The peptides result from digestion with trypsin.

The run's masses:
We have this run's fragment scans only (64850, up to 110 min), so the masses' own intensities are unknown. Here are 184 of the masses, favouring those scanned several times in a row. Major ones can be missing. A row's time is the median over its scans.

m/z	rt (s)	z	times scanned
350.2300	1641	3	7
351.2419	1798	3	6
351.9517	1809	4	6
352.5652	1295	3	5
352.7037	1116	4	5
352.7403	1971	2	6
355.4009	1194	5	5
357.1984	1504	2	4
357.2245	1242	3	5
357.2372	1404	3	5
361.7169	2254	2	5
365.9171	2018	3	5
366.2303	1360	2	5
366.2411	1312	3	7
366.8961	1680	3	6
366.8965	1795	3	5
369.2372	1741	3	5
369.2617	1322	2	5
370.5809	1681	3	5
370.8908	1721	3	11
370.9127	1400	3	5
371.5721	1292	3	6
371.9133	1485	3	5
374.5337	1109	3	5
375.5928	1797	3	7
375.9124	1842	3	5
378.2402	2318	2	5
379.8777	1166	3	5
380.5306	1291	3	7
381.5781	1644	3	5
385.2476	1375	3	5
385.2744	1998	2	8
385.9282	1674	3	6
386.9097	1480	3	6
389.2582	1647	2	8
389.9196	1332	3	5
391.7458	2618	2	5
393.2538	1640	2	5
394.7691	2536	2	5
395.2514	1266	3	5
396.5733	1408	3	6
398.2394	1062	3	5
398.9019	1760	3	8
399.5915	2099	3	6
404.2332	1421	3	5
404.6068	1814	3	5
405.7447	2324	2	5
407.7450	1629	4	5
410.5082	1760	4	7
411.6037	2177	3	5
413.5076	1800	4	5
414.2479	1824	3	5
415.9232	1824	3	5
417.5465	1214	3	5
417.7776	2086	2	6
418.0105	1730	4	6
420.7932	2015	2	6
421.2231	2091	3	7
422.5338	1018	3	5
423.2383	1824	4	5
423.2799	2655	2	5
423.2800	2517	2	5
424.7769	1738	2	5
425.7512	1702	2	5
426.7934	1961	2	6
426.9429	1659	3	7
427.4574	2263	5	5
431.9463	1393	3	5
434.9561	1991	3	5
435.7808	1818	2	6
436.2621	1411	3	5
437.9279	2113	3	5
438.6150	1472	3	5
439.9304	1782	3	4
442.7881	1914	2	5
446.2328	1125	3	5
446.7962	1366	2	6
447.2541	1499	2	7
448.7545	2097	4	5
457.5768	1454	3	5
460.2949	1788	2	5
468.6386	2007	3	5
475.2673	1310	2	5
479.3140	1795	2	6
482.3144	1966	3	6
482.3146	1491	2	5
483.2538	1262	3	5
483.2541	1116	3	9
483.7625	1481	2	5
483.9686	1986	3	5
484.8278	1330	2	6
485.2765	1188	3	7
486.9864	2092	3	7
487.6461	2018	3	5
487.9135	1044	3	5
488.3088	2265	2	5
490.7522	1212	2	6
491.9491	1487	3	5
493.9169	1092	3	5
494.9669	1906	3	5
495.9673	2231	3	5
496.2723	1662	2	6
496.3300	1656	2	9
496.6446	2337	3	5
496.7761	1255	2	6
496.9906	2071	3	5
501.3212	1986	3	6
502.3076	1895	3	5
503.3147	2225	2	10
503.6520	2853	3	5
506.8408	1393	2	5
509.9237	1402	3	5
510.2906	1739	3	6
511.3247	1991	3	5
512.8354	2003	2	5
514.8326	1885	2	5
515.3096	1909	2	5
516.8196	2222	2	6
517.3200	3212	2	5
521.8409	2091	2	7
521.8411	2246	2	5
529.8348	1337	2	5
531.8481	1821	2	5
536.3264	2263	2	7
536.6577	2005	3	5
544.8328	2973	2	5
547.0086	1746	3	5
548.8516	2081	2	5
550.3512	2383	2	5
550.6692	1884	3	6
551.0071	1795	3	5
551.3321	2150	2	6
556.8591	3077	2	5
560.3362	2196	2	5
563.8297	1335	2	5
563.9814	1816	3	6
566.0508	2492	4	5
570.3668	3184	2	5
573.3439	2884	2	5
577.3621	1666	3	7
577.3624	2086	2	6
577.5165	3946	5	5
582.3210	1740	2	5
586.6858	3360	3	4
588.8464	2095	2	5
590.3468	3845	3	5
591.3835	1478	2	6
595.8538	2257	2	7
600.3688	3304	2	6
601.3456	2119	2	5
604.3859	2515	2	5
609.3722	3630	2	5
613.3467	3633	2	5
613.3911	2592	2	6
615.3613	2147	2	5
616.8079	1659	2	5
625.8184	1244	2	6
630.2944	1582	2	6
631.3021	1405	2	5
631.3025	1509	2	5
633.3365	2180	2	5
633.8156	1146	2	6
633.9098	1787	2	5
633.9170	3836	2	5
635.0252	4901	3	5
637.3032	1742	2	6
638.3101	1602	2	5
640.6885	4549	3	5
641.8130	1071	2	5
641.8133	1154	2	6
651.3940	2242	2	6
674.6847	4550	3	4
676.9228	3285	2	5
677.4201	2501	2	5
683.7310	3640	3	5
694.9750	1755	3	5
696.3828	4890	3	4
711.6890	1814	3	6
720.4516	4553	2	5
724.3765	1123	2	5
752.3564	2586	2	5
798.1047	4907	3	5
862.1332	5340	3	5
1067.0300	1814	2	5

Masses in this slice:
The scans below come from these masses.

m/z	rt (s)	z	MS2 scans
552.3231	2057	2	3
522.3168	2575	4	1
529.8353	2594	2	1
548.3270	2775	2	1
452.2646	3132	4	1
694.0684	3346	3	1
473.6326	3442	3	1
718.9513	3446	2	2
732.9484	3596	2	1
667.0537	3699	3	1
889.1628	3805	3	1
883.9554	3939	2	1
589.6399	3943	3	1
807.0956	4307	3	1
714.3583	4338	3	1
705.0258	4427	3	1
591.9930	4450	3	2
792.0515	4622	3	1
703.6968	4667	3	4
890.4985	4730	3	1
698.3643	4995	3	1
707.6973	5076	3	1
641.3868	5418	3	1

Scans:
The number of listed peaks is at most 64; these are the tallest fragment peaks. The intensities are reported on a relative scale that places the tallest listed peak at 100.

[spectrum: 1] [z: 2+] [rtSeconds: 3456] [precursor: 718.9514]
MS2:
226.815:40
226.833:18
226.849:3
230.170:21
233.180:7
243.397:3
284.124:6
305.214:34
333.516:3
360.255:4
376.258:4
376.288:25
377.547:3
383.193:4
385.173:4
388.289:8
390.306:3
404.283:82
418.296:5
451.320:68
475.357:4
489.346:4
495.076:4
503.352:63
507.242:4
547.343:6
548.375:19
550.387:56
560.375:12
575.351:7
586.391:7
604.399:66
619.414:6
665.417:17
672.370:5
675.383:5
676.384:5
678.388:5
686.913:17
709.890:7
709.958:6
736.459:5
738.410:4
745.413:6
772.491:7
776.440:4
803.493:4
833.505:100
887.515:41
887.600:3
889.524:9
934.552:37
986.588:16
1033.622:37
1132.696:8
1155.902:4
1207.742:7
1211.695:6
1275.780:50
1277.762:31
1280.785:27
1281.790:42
Peptide call: [TMTpro]-VVTPADVK[TMTpro]
Probability correct: 0.99
Peak identities: 833.505 = y5, 404.283 = b1, 451.320 = y1, 604.399 = b3, 503.352 = b2, 550.387 = y2, 887.515 = b6, 1033.622 = y7, 934.552 = y6, 305.214 = cleaved tag, 376.288 = a1, 665.417 = y3, 986.588 = b7, 772.491 = b5, 586.391 = b3-H2O, 284.124 = int. PAD, 736.459 = y4, 475.357 = a2, 385.173 = int. TPAD, 383.193 = int. PADV

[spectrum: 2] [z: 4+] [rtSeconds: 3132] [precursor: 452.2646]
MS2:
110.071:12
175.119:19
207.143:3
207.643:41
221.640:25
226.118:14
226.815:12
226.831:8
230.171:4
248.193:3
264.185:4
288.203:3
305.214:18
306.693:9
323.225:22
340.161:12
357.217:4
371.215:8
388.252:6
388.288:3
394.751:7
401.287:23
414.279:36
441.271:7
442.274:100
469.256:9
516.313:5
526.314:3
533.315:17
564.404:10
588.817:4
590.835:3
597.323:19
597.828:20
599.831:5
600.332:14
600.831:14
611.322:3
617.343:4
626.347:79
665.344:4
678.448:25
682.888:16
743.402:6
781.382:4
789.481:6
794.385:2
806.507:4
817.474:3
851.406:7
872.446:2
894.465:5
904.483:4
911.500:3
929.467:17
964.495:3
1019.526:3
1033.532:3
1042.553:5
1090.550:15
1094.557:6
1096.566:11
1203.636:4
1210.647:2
Peptide call: [TMTpro]-HADLDTEK[TMTpro]IR
Probability correct: 0.90
Peak identities: 442.274 = b1, 414.279 = a1, 221.640 = b1^2, 175.119 = y1, 305.214 = cleaved tag, 533.315 = y6^2, 682.888 = y9^2, 110.071 = imm H, 371.215 = b4^2, 288.203 = y2

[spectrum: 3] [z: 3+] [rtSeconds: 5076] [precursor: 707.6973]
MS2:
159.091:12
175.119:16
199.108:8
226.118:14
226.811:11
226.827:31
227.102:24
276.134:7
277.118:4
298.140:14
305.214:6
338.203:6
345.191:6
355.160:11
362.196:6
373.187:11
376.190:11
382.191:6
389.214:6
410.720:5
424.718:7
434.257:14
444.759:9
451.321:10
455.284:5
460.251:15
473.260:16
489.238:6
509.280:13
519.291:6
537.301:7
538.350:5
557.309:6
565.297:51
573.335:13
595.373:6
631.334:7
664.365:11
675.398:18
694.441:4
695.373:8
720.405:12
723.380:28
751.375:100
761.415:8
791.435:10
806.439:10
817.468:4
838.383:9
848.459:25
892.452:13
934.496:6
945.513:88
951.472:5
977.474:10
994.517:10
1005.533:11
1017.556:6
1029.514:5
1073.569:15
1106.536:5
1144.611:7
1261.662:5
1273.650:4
Peptide call: [TMTpro]-T[Formyl]MWPEAGAPGAFIAVDR
Probability correct: 0.90
Peak identities: 751.375 = b3, 945.513 = y9, 565.297 = b2, 723.380 = a3, 848.459 = y8, 227.102 = int. PE, 175.119 = y1, 473.260 = y9^2, 1073.569 = y11, 460.251 = y4, 298.140 = int. PEA, 434.257 = b1, 226.118 = int. GAP, 573.335 = y5, 720.405 = y6, 159.091 = imm W, 355.160 = int. PEAG, 373.187 = int. PGAF, 791.435 = y7, 977.474 = b5, 199.108 = int. PE-CO, 276.134 = int. GAF, 1144.611 = y12, 537.301 = a2, 557.309 = int. PGAFIA, 389.214 = y3, 305.214 = cleaved tag, 1273.650 = y13

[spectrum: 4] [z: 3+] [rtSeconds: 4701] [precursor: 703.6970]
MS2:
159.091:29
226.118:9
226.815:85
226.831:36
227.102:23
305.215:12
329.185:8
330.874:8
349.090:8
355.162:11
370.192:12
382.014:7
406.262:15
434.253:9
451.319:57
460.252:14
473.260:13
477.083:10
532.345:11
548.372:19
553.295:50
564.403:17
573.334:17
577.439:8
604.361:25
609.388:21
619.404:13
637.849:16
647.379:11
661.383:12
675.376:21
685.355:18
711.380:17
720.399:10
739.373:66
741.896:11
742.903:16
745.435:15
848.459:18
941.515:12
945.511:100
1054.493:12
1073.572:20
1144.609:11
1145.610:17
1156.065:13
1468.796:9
Compared with scan 3, the neutral mass is about 12.00 Da lighter. Shared peaks include that scan's y4, y5, y6, y8, y9, y9^2, y11 and y12. Shifted by that mass: scan 3's b2 to 553.295, b3 to 739.373.
Peptide call: [TMTpro]-TM[Oxidation]WPEAGAPGAFIAVDR
Probability correct: 0.99
Peak identities: 945.511 = y9, 739.373 = b3, 553.295 = b2, 159.091 = imm W, 675.376 = b3-CH4SO, 1073.572 = y11, 848.459 = y8, 711.380 = a3, 573.334 = y5, 406.262 = b1, 460.252 = y4, 473.260 = y9^2, 305.215 = cleaved tag, 355.162 = int. PEAG, 1144.609 = y12, 720.399 = y6, 226.118 = int. GAP

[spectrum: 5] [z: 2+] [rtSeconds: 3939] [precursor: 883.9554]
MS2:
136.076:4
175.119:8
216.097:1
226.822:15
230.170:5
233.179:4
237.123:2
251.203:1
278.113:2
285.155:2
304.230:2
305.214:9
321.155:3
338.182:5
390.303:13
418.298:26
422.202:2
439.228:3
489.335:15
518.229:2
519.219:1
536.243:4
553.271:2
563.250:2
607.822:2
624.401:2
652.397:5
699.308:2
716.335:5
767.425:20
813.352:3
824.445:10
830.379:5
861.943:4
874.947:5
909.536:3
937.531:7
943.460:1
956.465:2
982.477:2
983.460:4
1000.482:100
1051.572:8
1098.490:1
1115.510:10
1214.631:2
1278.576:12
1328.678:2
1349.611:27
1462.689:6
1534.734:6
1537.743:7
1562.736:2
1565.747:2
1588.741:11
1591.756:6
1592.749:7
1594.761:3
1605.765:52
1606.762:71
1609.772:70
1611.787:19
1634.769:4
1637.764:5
Peptide call: [TMTpro]-LAYDGLNYNTYR
Probability correct: 0.99
Peak identities: 1000.482 = y8, 1349.611 = y11, 418.298 = b1, 767.425 = b4, 489.335 = b2, 390.303 = a1, 1278.576 = y10, 824.445 = b5, 1115.510 = y9, 305.214 = cleaved tag, 1051.572 = b7, 175.119 = y1, 937.531 = b6, 716.335 = y5, 652.397 = b3, 874.947 = precursor-H2O^2, 830.379 = y6, 338.182 = y2, 983.460 = y8-NH3, 136.076 = imm Y, 536.243 = y4-NH3, 813.352 = y6-NH3, 439.228 = y3, 909.536 = a6, 321.155 = y2-NH3, 1214.631 = b8, 982.477 = y8-H2O, 699.308 = y5-NH3, 553.271 = y4, 285.155 = int. GLN, 624.401 = a3, 422.202 = y3-NH3, 1328.678 = b9, 278.113 = int. NY, 1098.490 = y9-NH3, 943.460 = y7, 216.097 = int. NT

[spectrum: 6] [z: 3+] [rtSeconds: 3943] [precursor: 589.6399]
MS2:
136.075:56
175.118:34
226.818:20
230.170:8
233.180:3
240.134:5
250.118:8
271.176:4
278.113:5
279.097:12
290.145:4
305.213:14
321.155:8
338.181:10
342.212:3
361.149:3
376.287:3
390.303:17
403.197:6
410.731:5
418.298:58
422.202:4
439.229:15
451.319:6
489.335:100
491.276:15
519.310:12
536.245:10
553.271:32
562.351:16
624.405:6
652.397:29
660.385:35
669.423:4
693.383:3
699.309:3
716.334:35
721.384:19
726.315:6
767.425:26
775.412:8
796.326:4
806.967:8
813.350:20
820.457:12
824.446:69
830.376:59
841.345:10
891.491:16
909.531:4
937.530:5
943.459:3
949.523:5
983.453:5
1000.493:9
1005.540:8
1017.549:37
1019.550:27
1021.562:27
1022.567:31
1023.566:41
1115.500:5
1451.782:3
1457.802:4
The same neutral mass as scan 5, at another charge and at about the same time. The peaks in common include scan 5's y1, y2, y3, y4, y5, y6, y7 and y9.
Peptide call: [TMTpro]-LAYDGLNYNTYR
Probability correct: 0.99
Peak identities: 489.335 = b2, 824.446 = b5, 830.376 = y6, 418.298 = b1, 136.075 = imm Y, 716.334 = y5, 175.118 = y1, 553.271 = y4, 652.397 = b3, 767.425 = b4, 813.350 = y6-NH3, 390.303 = a1, 439.229 = y3, 305.213 = cleaved tag, 279.097 = int. YD, 338.181 = y2, 536.245 = y4-NH3, 321.155 = y2-NH3, 250.118 = int. NY-CO, 624.405 = a3, 1115.500 = y9, 278.113 = int. NY, 937.530 = b6, 983.453 = y8-NH3, 909.531 = a6, 422.202 = y3-NH3, 699.309 = y5-NH3, 943.459 = y7
Likely also present: [TMTpro]-VDAMVALR, charge 2, m/z 589.85; its peaks: 519.310 = b2, 660.385 = y6, 721.384 = b4, 775.412 = y7, 820.457 = b5, 891.491 = b6

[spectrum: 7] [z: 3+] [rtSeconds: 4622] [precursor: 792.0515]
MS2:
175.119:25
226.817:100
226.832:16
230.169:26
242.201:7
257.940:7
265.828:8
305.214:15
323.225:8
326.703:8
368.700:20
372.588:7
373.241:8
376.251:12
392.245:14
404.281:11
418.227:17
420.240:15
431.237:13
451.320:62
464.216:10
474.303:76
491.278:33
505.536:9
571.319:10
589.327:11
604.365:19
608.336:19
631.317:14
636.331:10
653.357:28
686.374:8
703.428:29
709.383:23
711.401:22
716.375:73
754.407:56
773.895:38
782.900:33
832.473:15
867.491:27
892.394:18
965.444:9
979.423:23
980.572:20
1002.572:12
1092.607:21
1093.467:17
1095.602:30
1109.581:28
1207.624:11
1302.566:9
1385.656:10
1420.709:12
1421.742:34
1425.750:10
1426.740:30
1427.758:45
Peptide call: [TMTpro]-SFNTIIDWNSC[Carbamidomethyl]TAEQQR
Probability correct: 0.99
Peak identities: 754.407 = b4, 1095.602 = b7, 653.357 = b3, 867.491 = b5, 175.119 = y1, 979.423 = y8, 980.572 = b6, 892.394 = y7, 1093.467 = y9, 305.214 = cleaved tag, 631.317 = y5, 392.245 = b1, 431.237 = y3, 636.331 = b3-NH3

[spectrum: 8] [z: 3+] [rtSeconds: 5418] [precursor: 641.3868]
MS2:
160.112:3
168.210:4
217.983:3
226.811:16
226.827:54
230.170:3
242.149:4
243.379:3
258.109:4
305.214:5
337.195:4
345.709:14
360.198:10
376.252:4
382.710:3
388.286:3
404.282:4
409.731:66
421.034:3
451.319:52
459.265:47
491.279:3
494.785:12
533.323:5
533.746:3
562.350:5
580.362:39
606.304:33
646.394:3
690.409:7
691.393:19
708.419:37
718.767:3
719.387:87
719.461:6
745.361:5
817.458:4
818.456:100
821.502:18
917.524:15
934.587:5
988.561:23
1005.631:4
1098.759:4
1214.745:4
Peptide call: [TMTpro]-AN[Deamidated]DIVVALLQEK[TMTpro]
Probability correct: 0.99
Peak identities: 818.456 = b5, 719.387 = b4, 451.319 = y1, 580.362 = y2, 708.419 = y3, 606.304 = b3, 988.561 = b7, 691.393 = y3-NH3, 821.502 = y4, 917.524 = b6, 345.709 = y3-H2O^2, 690.409 = y3-H2O, 934.587 = y5, 562.350 = y2-H2O, 305.214 = cleaved tag, 1005.631 = y6, 242.149 = int. LQ, 376.252 = b1, 258.109 = int. QE, 491.279 = b2

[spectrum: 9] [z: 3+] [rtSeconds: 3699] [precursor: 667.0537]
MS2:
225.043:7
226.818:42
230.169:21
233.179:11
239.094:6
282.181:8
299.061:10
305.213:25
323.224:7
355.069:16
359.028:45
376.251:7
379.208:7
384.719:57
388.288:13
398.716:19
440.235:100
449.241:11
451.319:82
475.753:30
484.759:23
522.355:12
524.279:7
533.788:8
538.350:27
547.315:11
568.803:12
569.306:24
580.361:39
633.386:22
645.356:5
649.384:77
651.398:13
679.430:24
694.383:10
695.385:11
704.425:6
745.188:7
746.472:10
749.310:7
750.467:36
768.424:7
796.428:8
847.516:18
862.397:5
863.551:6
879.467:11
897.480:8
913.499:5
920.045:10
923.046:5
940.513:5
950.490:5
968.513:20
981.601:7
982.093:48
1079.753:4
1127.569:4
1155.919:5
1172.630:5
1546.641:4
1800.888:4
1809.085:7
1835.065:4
Peptide call: [TMTpro]-SHD[Dehydrated]GLTAPAIAVEK[TMTpro]
Probability correct: 0.50
Runners-up: [TMTpro]-S[Dehydrated]HDGLTAPAIAVEK[TMTpro] (prob. 0.35)
Same sequence; the site is what is uncertain.
Peak identities (first sequence): 440.235 = b6-H2O^2, 451.319 = y1, 580.361 = y2, 750.467 = y4, 475.753 = b7-H2O^2, 305.213 = cleaved tag, 679.430 = y3, 484.759 = b7^2, 968.513 = b7, 398.716 = b5^2, 568.803 = b9^2, 449.241 = b6^2, 879.467 = b6-H2O, 897.480 = b6, 796.428 = b5, 282.181 = int. PAI, 524.279 = b8-H2O^2, 863.551 = y5, 940.513 = a7

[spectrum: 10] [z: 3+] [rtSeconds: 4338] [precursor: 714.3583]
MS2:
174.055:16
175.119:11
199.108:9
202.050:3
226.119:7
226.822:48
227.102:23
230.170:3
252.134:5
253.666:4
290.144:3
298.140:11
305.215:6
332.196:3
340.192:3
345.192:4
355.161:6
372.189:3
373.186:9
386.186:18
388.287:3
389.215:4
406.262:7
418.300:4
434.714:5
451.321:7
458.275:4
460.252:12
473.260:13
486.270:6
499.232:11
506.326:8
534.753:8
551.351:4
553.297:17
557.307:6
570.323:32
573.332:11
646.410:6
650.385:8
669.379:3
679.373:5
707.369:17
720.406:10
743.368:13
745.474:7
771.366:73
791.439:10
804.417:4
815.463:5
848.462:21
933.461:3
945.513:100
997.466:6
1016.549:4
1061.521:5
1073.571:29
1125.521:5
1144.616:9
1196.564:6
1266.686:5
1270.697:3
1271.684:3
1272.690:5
Compared with scan 4, this peptide measures about 31.98 Da heavier. The peaks in common include that scan's y4, y5, y6, y8, y9, y9^2, y11 and y12. Moved by the same mass: scan 4's b3 to 771.366.
Peptide call: [TMTpro]-TM[Oxidation]W[Dioxidation]PEAGAPGAFIAVDR
Probability correct: 0.90
Peak identities: 945.513 = y9, 771.366 = b3, 1073.571 = y11, 227.102 = int. PE, 848.462 = y8, 707.369 = b3-CH4SO, 553.297 = b2, 473.260 = y9^2, 743.368 = a3, 460.252 = y4, 573.332 = y5, 175.119 = y1, 298.140 = int. PEA, 791.439 = y7, 720.406 = y6, 1144.616 = y12, 373.186 = int. PGAF, 199.108 = int. PE-CO, 406.262 = b1, 226.119 = int. GAP, 1196.564 = b8, 305.215 = cleaved tag, 355.161 = int. PEAG, 997.466 = b5, 557.307 = int. PGAFIA, 486.270 = int. PGAFI, 1125.521 = b7, 1061.521 = b7-CH4SO, 389.215 = y3, 1016.549 = y10, 804.417 = b4-CH4SO, 332.196 = int. AFI, 933.461 = b5-CH4SO, 372.189 = y3-NH3, 290.144 = y2

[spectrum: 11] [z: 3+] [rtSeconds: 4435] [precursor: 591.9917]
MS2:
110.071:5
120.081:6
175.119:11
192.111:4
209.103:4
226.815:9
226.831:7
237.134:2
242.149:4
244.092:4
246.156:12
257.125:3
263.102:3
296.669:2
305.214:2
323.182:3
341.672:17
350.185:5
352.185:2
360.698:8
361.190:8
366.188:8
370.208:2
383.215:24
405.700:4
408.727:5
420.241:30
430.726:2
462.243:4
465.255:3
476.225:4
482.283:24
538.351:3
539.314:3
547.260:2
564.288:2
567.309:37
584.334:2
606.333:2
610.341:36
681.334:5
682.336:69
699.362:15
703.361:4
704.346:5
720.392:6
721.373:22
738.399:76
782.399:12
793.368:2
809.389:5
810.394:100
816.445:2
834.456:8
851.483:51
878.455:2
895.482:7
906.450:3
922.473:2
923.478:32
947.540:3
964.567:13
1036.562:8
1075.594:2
Peptide call: [TMTpro]-DFDQLLQQVHAR
Probability correct: 0.99
Peak identities: 810.394 = b4, 738.399 = y6, 682.336 = b3, 851.483 = y7, 567.309 = b2, 610.341 = y5, 923.478 = b5, 420.241 = b1, 482.283 = y4, 383.215 = y3, 721.373 = y6-NH3, 964.567 = y8, 782.399 = a4, 246.156 = y2, 175.119 = y1, 1036.562 = b6, 366.188 = y3-NH3, 361.190 = y6-NH3^2, 834.456 = y7-NH3, 895.482 = a5, 120.081 = imm F, 110.071 = imm H, 192.111 = y3^2, 209.103 = int. HA, 244.092 = int. DQ, 242.149 = int. QL, 257.125 = int. QQ, 906.450 = b5-NH3, 465.255 = y4-NH3, 539.314 = a2, 947.540 = y8-NH3, 263.102 = int. FD, 370.208 = int. LQQ, 237.134 = int. VH, 305.214 = cleaved tag, 793.368 = b4-NH3, 1075.594 = y9-NH3

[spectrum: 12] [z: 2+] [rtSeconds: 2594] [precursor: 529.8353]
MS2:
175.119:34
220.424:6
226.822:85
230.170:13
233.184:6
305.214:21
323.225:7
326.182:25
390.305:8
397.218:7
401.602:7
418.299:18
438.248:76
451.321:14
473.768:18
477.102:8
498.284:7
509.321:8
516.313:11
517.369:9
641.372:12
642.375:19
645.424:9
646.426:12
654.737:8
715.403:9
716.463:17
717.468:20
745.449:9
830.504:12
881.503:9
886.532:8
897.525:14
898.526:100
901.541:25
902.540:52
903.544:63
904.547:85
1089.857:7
Peptide call: [TMTpro]-IVAGAPAR
Probability correct: 0.98
Peak identities: 175.119 = y1, 326.182 = y3-NH3, 305.214 = cleaved tag, 418.299 = b1, 716.463 = b5, 641.372 = y7, 645.424 = b4, 517.369 = b2, 390.305 = a1, 397.218 = y4-NH3

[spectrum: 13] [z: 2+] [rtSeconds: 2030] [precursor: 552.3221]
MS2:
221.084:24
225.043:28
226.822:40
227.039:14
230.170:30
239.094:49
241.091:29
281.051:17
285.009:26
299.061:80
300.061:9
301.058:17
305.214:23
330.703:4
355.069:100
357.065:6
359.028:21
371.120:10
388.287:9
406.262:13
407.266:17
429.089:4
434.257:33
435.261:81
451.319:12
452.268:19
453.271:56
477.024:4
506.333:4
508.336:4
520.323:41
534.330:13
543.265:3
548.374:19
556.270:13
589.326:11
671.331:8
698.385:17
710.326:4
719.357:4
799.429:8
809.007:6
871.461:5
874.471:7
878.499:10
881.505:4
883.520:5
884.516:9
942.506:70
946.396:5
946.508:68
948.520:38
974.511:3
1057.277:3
Peptide call: none found

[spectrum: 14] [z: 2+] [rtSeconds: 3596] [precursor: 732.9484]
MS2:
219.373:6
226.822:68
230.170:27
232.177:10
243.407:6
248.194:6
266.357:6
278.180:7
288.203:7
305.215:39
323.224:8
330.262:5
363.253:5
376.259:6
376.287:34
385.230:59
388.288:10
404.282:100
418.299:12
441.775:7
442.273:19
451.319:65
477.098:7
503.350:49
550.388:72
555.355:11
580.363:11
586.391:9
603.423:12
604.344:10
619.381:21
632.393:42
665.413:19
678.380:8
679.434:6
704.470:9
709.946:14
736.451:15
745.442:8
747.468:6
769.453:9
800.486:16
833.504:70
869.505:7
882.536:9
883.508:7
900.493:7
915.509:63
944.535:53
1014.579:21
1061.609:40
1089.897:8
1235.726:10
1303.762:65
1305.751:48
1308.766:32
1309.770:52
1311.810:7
Compared with scan 1, this peptide measures about 27.99 Da heavier. Shared peaks include that scan's b1, b2, y1, y2, y3, y4 and y5. Moved by the same mass: that scan's b3 to 632.393, b5 to 800.486, b6 to 915.509, b7 to 1014.579, y7 to 1061.609.
Peptide call: [TMTpro]-VVT[Formyl]PADVK[TMTpro]
Probability correct: 0.90
Peak identities: 404.282 = b1, 550.388 = y2, 833.504 = y5, 451.319 = y1, 915.509 = b6, 944.535 = y6-H2O, 503.350 = b2, 632.393 = b3, 1061.609 = y7, 305.215 = cleaved tag, 376.287 = a1, 1014.579 = b7, 665.413 = y3, 800.486 = b5, 736.451 = y4

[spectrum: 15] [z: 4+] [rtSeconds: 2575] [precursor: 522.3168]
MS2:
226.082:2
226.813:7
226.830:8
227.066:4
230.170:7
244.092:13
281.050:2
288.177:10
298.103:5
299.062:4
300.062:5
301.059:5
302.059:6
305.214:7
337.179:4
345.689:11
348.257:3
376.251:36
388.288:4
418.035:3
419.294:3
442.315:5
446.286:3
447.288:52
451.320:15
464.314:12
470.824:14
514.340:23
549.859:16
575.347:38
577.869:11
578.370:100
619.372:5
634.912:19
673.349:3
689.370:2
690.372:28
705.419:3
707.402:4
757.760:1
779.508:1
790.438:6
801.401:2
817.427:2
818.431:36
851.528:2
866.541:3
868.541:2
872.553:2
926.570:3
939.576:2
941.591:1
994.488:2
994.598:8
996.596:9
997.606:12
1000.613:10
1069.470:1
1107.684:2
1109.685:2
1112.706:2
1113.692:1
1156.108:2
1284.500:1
Peptide call: [TMTpro]-AAQDQIGASGK[TMTpro]K[TMTpro]
Probability correct: 0.99
Peak identities: 578.370 = y6^2, 447.288 = b2, 575.347 = b3, 818.431 = b5, 376.251 = b1, 690.372 = b4, 514.340 = y4^2, 634.912 = y7^2, 549.859 = y5^2, 451.320 = y1, 470.824 = y3^2, 244.092 = int. QD, 305.214 = cleaved tag, 790.438 = a5, 442.315 = y2^2, 673.349 = b4-NH3, 348.257 = a1, 419.294 = a2, 801.401 = b5-NH3

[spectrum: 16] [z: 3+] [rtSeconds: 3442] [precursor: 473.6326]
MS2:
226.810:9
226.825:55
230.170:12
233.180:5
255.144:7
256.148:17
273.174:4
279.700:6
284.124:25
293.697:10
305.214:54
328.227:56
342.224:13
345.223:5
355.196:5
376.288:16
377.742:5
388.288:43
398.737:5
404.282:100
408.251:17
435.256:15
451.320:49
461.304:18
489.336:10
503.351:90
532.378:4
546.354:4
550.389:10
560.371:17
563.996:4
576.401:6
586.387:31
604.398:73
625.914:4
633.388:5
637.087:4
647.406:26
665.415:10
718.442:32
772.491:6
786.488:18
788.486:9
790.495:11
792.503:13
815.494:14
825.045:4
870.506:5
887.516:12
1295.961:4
Against scan 1, the neutral mass is about 18.01 Da lighter. Recurring here: scan 1's b1, b2, b3, b5, y1 and y2. Shifted by that mass: that scan's y3 to 647.406, y4 to 718.442, y5 to 815.494.
Peptide call: [TMTpro]-VVTPAD[Dehydrated]VK[TMTpro]
Probability correct: 0.85
Peak identities: 404.282 = b1, 503.351 = b2, 604.398 = b3, 305.214 = cleaved tag, 451.320 = y1, 718.442 = y4, 586.387 = b3-H2O, 647.406 = y3, 408.251 = y5^2, 376.288 = a1, 815.494 = y5, 550.389 = y2, 772.491 = b5, 576.401 = a3, 532.378 = y2-H2O

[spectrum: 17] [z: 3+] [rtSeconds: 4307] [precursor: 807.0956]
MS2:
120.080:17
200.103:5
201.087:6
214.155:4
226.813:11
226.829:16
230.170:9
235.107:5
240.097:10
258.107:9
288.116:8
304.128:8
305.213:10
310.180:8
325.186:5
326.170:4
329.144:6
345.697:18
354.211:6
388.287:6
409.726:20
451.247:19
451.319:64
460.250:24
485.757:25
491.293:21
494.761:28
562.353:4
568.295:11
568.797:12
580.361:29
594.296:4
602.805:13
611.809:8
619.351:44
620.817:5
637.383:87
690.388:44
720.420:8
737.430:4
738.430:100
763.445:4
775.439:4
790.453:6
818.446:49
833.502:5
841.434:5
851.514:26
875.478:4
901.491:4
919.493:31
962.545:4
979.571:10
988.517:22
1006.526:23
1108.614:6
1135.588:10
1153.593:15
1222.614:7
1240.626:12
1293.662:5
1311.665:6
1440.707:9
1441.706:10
Peptide call: [TMTpro]-WQAQTSFSAEQLTGEK[TMTpro]
Probability correct: 0.99
Peak identities: 738.430 = y4, 637.383 = y3, 451.319 = y1, 818.446 = b4, 619.351 = b2, 690.388 = b3, 919.493 = b5, 580.361 = y2, 851.514 = y5, 1006.526 = b6, 988.517 = b6-H2O, 491.293 = b1, 120.080 = imm F, 1153.593 = b7, 1240.626 = b8, 305.213 = cleaved tag, 1135.588 = b7-H2O, 979.571 = y6, 240.097 = int. EQ-H2O, 1441.706 = b10 M+1, 258.107 = int. EQ, 1440.707 = b10, 288.116 = int. SAE, 720.420 = y4-H2O, 1222.614 = b8-H2O, 329.144 = int. AEQ, 1108.614 = y7, 201.087 = int. AE, 790.453 = a4, 1311.665 = b9, 200.103 = int. QA, 235.107 = int. SF, 1293.662 = b9-H2O, 833.502 = y5-H2O, 962.545 = y6-NH3, 901.491 = b5-H2O, 562.353 = y2-H2O

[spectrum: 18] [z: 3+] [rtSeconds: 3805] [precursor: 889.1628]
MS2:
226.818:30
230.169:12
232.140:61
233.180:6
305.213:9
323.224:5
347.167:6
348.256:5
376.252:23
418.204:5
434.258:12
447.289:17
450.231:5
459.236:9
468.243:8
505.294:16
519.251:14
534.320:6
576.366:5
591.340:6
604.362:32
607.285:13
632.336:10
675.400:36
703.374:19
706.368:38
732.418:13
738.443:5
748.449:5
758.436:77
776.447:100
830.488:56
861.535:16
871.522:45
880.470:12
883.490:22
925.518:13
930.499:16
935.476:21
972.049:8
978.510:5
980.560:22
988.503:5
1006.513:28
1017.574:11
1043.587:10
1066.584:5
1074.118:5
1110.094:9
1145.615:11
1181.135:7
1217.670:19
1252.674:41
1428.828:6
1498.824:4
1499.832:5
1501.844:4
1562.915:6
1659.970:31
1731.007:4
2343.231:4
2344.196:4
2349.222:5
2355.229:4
Peptide call: [TMTpro]-AASGDQTAPSK[TMTpro]LNIALTADGR
Probability correct: 0.99
Peak identities: 232.140 = y2, 830.488 = y13^2, 706.368 = b5, 1659.970 = y13, 1006.513 = b8, 376.252 = b1, 883.490 = precursor-NH3^3, 980.560 = y16^2, 935.476 = b7, 1217.670 = b19^2, 703.374 = y7, 447.289 = b2, 930.499 = y9, 519.251 = y5, 925.518 = b13^2, 1017.574 = b15^2, 1145.615 = y20^2, 632.336 = y6, 1043.587 = y10, 305.213 = cleaved tag, 1110.094 = y19^2, 972.049 = y16-NH3^2, 591.340 = b4, 534.320 = b3, 347.167 = y3, 1562.915 = y12, 1066.584 = y18^2, 348.256 = a1, 418.204 = y4, 978.510 = a8, 988.503 = b8-H2O, 738.443 = y11^2, 1074.118 = b16^2, 1731.007 = y14

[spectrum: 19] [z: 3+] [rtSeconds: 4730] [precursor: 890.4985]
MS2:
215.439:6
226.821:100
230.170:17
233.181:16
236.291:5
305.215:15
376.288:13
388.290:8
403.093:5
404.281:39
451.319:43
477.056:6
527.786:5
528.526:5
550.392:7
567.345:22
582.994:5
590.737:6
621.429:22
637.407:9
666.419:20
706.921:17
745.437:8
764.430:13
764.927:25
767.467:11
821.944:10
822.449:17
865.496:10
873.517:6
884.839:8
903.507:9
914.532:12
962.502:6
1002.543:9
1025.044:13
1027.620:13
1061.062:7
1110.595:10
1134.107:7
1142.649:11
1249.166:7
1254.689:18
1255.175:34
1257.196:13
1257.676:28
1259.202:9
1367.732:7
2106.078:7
Peptide call: [TMTpro]-VYVTFLN[Deamidated]DK[TMTpro]DEDAVK[TMTpro]
Probability correct: 0.99
Peak identities: 451.319 = y1, 404.281 = b1, 1257.676 = b8, 567.345 = b2, 621.429 = y3, 666.419 = b3, 822.449 = y9^2 M+1, 706.921 = y7^2, 305.215 = cleaved tag, 1025.044 = b12^2, 376.288 = a1, 1027.620 = b6, 764.430 = y8^2, 914.532 = b5, 767.467 = b4, 1142.649 = b7, 821.944 = y9^2, 865.496 = y5, 1002.543 = y12^2, 884.839 = precursor-NH3^3, 550.392 = y2, 962.502 = y6-H2O

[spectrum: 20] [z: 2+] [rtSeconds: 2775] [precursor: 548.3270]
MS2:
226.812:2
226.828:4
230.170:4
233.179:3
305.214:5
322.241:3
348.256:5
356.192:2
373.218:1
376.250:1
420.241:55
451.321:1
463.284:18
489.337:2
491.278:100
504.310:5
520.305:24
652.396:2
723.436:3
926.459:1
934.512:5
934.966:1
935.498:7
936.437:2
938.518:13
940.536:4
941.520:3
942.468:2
Peptide call: [TMTpro]-ALYAPTR
Probability correct: 0.90
Peak identities: 348.256 = a1, 305.214 = cleaved tag, 723.436 = b4, 356.192 = y3-NH3, 652.396 = b3, 489.337 = b2, 376.250 = b1, 373.218 = y3

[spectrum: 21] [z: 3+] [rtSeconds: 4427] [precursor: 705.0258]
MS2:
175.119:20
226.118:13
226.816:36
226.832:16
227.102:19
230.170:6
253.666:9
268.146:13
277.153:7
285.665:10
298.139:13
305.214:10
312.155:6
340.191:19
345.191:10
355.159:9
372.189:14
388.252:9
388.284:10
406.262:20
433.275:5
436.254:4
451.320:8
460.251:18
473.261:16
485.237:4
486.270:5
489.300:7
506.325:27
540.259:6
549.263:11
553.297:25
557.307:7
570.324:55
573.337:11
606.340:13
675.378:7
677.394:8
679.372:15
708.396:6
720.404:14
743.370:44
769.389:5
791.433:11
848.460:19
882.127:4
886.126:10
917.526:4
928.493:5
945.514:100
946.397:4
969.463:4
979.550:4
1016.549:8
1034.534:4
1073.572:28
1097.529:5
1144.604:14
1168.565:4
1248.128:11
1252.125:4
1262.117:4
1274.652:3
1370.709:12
Relative to scan 4, this peptide measures about 3.99 Da heavier. Recurring here: that scan's y4, y5, y6, y8, y9, y9^2, y11 and y12. Shifted by that mass: scan 4's b3 to 743.370.
Peptide call: [TMTpro]-TM[Oxidation]W[Trp->Kynurenin]PEAGAPGAFIAVDR
Probability correct: 0.90
Peak identities: 945.514 = y9, 743.370 = b3, 1073.572 = y11, 553.297 = b2, 175.119 = y1, 406.262 = b1, 227.102 = int. PE, 848.460 = y8, 460.251 = y4, 473.261 = y9^2, 679.372 = b3-CH4SO, 1144.604 = y12, 720.404 = y6, 372.189 = y3-NH3, 226.118 = int. GAP, 298.139 = int. PEA, 1370.709 = y14, 573.337 = y5, 791.433 = y7, 305.214 = cleaved tag, 355.159 = int. PEAG, 1016.549 = y10, 489.300 = b2-CH4SO, 557.307 = int. PGAFIA, 486.270 = int. PGAFI, 1097.529 = b7, 928.493 = y9-NH3, 1168.565 = b8, 969.463 = b5

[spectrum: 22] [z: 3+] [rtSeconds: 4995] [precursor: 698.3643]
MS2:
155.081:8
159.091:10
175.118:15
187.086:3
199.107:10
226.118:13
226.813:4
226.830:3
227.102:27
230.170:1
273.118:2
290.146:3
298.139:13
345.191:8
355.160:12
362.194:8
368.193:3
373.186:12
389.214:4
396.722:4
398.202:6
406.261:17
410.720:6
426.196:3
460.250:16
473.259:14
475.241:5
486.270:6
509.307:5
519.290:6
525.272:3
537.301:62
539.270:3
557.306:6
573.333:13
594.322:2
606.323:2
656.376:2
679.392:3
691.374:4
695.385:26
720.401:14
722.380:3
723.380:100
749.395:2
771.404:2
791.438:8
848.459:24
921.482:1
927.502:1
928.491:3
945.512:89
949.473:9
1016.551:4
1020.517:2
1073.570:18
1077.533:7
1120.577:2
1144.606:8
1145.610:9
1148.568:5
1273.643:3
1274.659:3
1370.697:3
Relative to scan 4, the neutral mass is about 16.00 Da lighter. Shared peaks include that scan's y4, y5, y6, y8, y9, y9^2, y11 and y12. Moved by the same mass: scan 4's b2 to 537.301, b3 to 723.380.
Peptide call: [TMTpro]-TMWPEAGAPGAFIAVDR
Probability correct: 0.99
Peak identities: 723.380 = b3, 945.512 = y9, 537.301 = b2, 227.102 = int. PE, 695.385 = a3, 848.459 = y8, 1073.570 = y11, 406.261 = b1, 460.250 = y4, 175.118 = y1, 473.259 = y9^2, 720.401 = y6, 298.139 = int. PEA, 573.333 = y5, 226.118 = int. GAP, 373.186 = int. PGAF, 355.160 = int. PEAG, 159.091 = imm W, 199.107 = int. PE-CO, 949.473 = b5, 1145.610 = y12 M+1, 791.438 = y7, 1144.606 = y12, 155.081 = int. PG, 1077.533 = b7, 519.290 = b2-H2O, 486.270 = int. PGAFI, 557.306 = int. PGAFIA, 509.307 = a2, 1148.568 = b8, 1016.551 = y10, 389.214 = y3, 928.491 = y9-NH3, 426.196 = int. PEAGA, 1273.643 = y13, 1370.697 = y14, 290.146 = y2, 1020.517 = b6, 273.118 = y2-NH3, 1120.577 = a8, 927.502 = y9-H2O, 921.482 = a5

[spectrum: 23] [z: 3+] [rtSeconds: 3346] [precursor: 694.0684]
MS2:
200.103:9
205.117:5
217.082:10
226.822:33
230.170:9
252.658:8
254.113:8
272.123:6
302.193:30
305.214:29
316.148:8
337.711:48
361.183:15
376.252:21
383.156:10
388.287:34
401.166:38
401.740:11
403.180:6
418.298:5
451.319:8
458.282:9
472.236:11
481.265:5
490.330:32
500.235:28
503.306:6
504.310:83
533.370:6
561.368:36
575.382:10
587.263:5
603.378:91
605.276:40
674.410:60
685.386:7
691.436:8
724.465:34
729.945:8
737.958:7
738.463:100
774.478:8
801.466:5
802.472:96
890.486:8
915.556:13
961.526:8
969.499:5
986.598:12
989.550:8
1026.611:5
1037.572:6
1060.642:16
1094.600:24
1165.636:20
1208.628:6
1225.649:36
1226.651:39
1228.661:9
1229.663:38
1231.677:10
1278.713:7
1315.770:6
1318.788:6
Peptide call: [TMTpro]-AQVAQIAGK[TMTpro]PSSEVS
Probability correct: 0.99
Peak identities: 738.463 = b9^2, 802.472 = b5, 603.378 = b3, 504.310 = b2, 674.410 = b4, 605.276 = y6, 401.166 = int. PSSE, 561.368 = int. AGK[TMTpro], 490.330 = int. GK[TMTpro], 305.214 = cleaved tag, 500.235 = int. PSSEV, 1094.600 = y8, 376.252 = b1, 1165.636 = y9, 915.556 = b6, 986.598 = b7, 575.382 = a3, 217.082 = int. SE, 200.103 = int. AQ, 254.113 = int. PSS-H2O, 729.945 = b9-NH3^2, 774.478 = a5, 316.148 = y3-H2O, 1278.713 = y10, 403.180 = y4-H2O, 272.123 = int. PSS, 1037.572 = y7, 205.117 = y2, 587.263 = y6-H2O

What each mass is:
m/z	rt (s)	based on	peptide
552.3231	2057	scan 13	unlabelled
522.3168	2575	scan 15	[TMTpro]-AAQDQIGASGK[TMTpro]K[TMTpro]
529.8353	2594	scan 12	[TMTpro]-IVAGAPAR
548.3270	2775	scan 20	[TMTpro]-ALYAPTR
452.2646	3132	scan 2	[TMTpro]-HADLDTEK[TMTpro]IR
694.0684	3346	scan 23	[TMTpro]-AQVAQIAGK[TMTpro]PSSEVS
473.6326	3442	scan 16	[TMTpro]-VVTPAD[Dehydrated]VK[TMTpro]
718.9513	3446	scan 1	[TMTpro]-VVTPADVK[TMTpro]
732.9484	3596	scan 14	[TMTpro]-VVT[Formyl]PADVK[TMTpro]
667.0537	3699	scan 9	[TMTpro]-SHD[Dehydrated]GLTAPAIAVEK[TMTpro] (site uncertain)
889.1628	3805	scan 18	[TMTpro]-AASGDQTAPSK[TMTpro]LNIALTADGR
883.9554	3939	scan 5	[TMTpro]-LAYDGLNYNTYR
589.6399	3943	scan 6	[TMTpro]-LAYDGLNYNTYR
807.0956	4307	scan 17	[TMTpro]-WQAQTSFSAEQLTGEK[TMTpro]
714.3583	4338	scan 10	[TMTpro]-TM[Oxidation]W[Dioxidation]PEAGAPGAFIAVDR
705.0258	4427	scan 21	[TMTpro]-TM[Oxidation]W[Trp->Kynurenin]PEAGAPGAFIAVDR
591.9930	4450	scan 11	[TMTpro]-DFDQLLQQVHAR
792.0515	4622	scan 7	[TMTpro]-SFNTIIDWNSC[Carbamidomethyl]TAEQQR
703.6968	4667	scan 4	[TMTpro]-TM[Oxidation]WPEAGAPGAFIAVDR
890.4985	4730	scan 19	[TMTpro]-VYVTFLN[Deamidated]DK[TMTpro]DEDAVK[TMTpro]
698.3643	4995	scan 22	[TMTpro]-TMWPEAGAPGAFIAVDR
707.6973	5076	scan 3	[TMTpro]-T[Formyl]MWPEAGAPGAFIAVDR
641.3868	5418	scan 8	[TMTpro]-AN[Deamidated]DIVVALLQEK[TMTpro]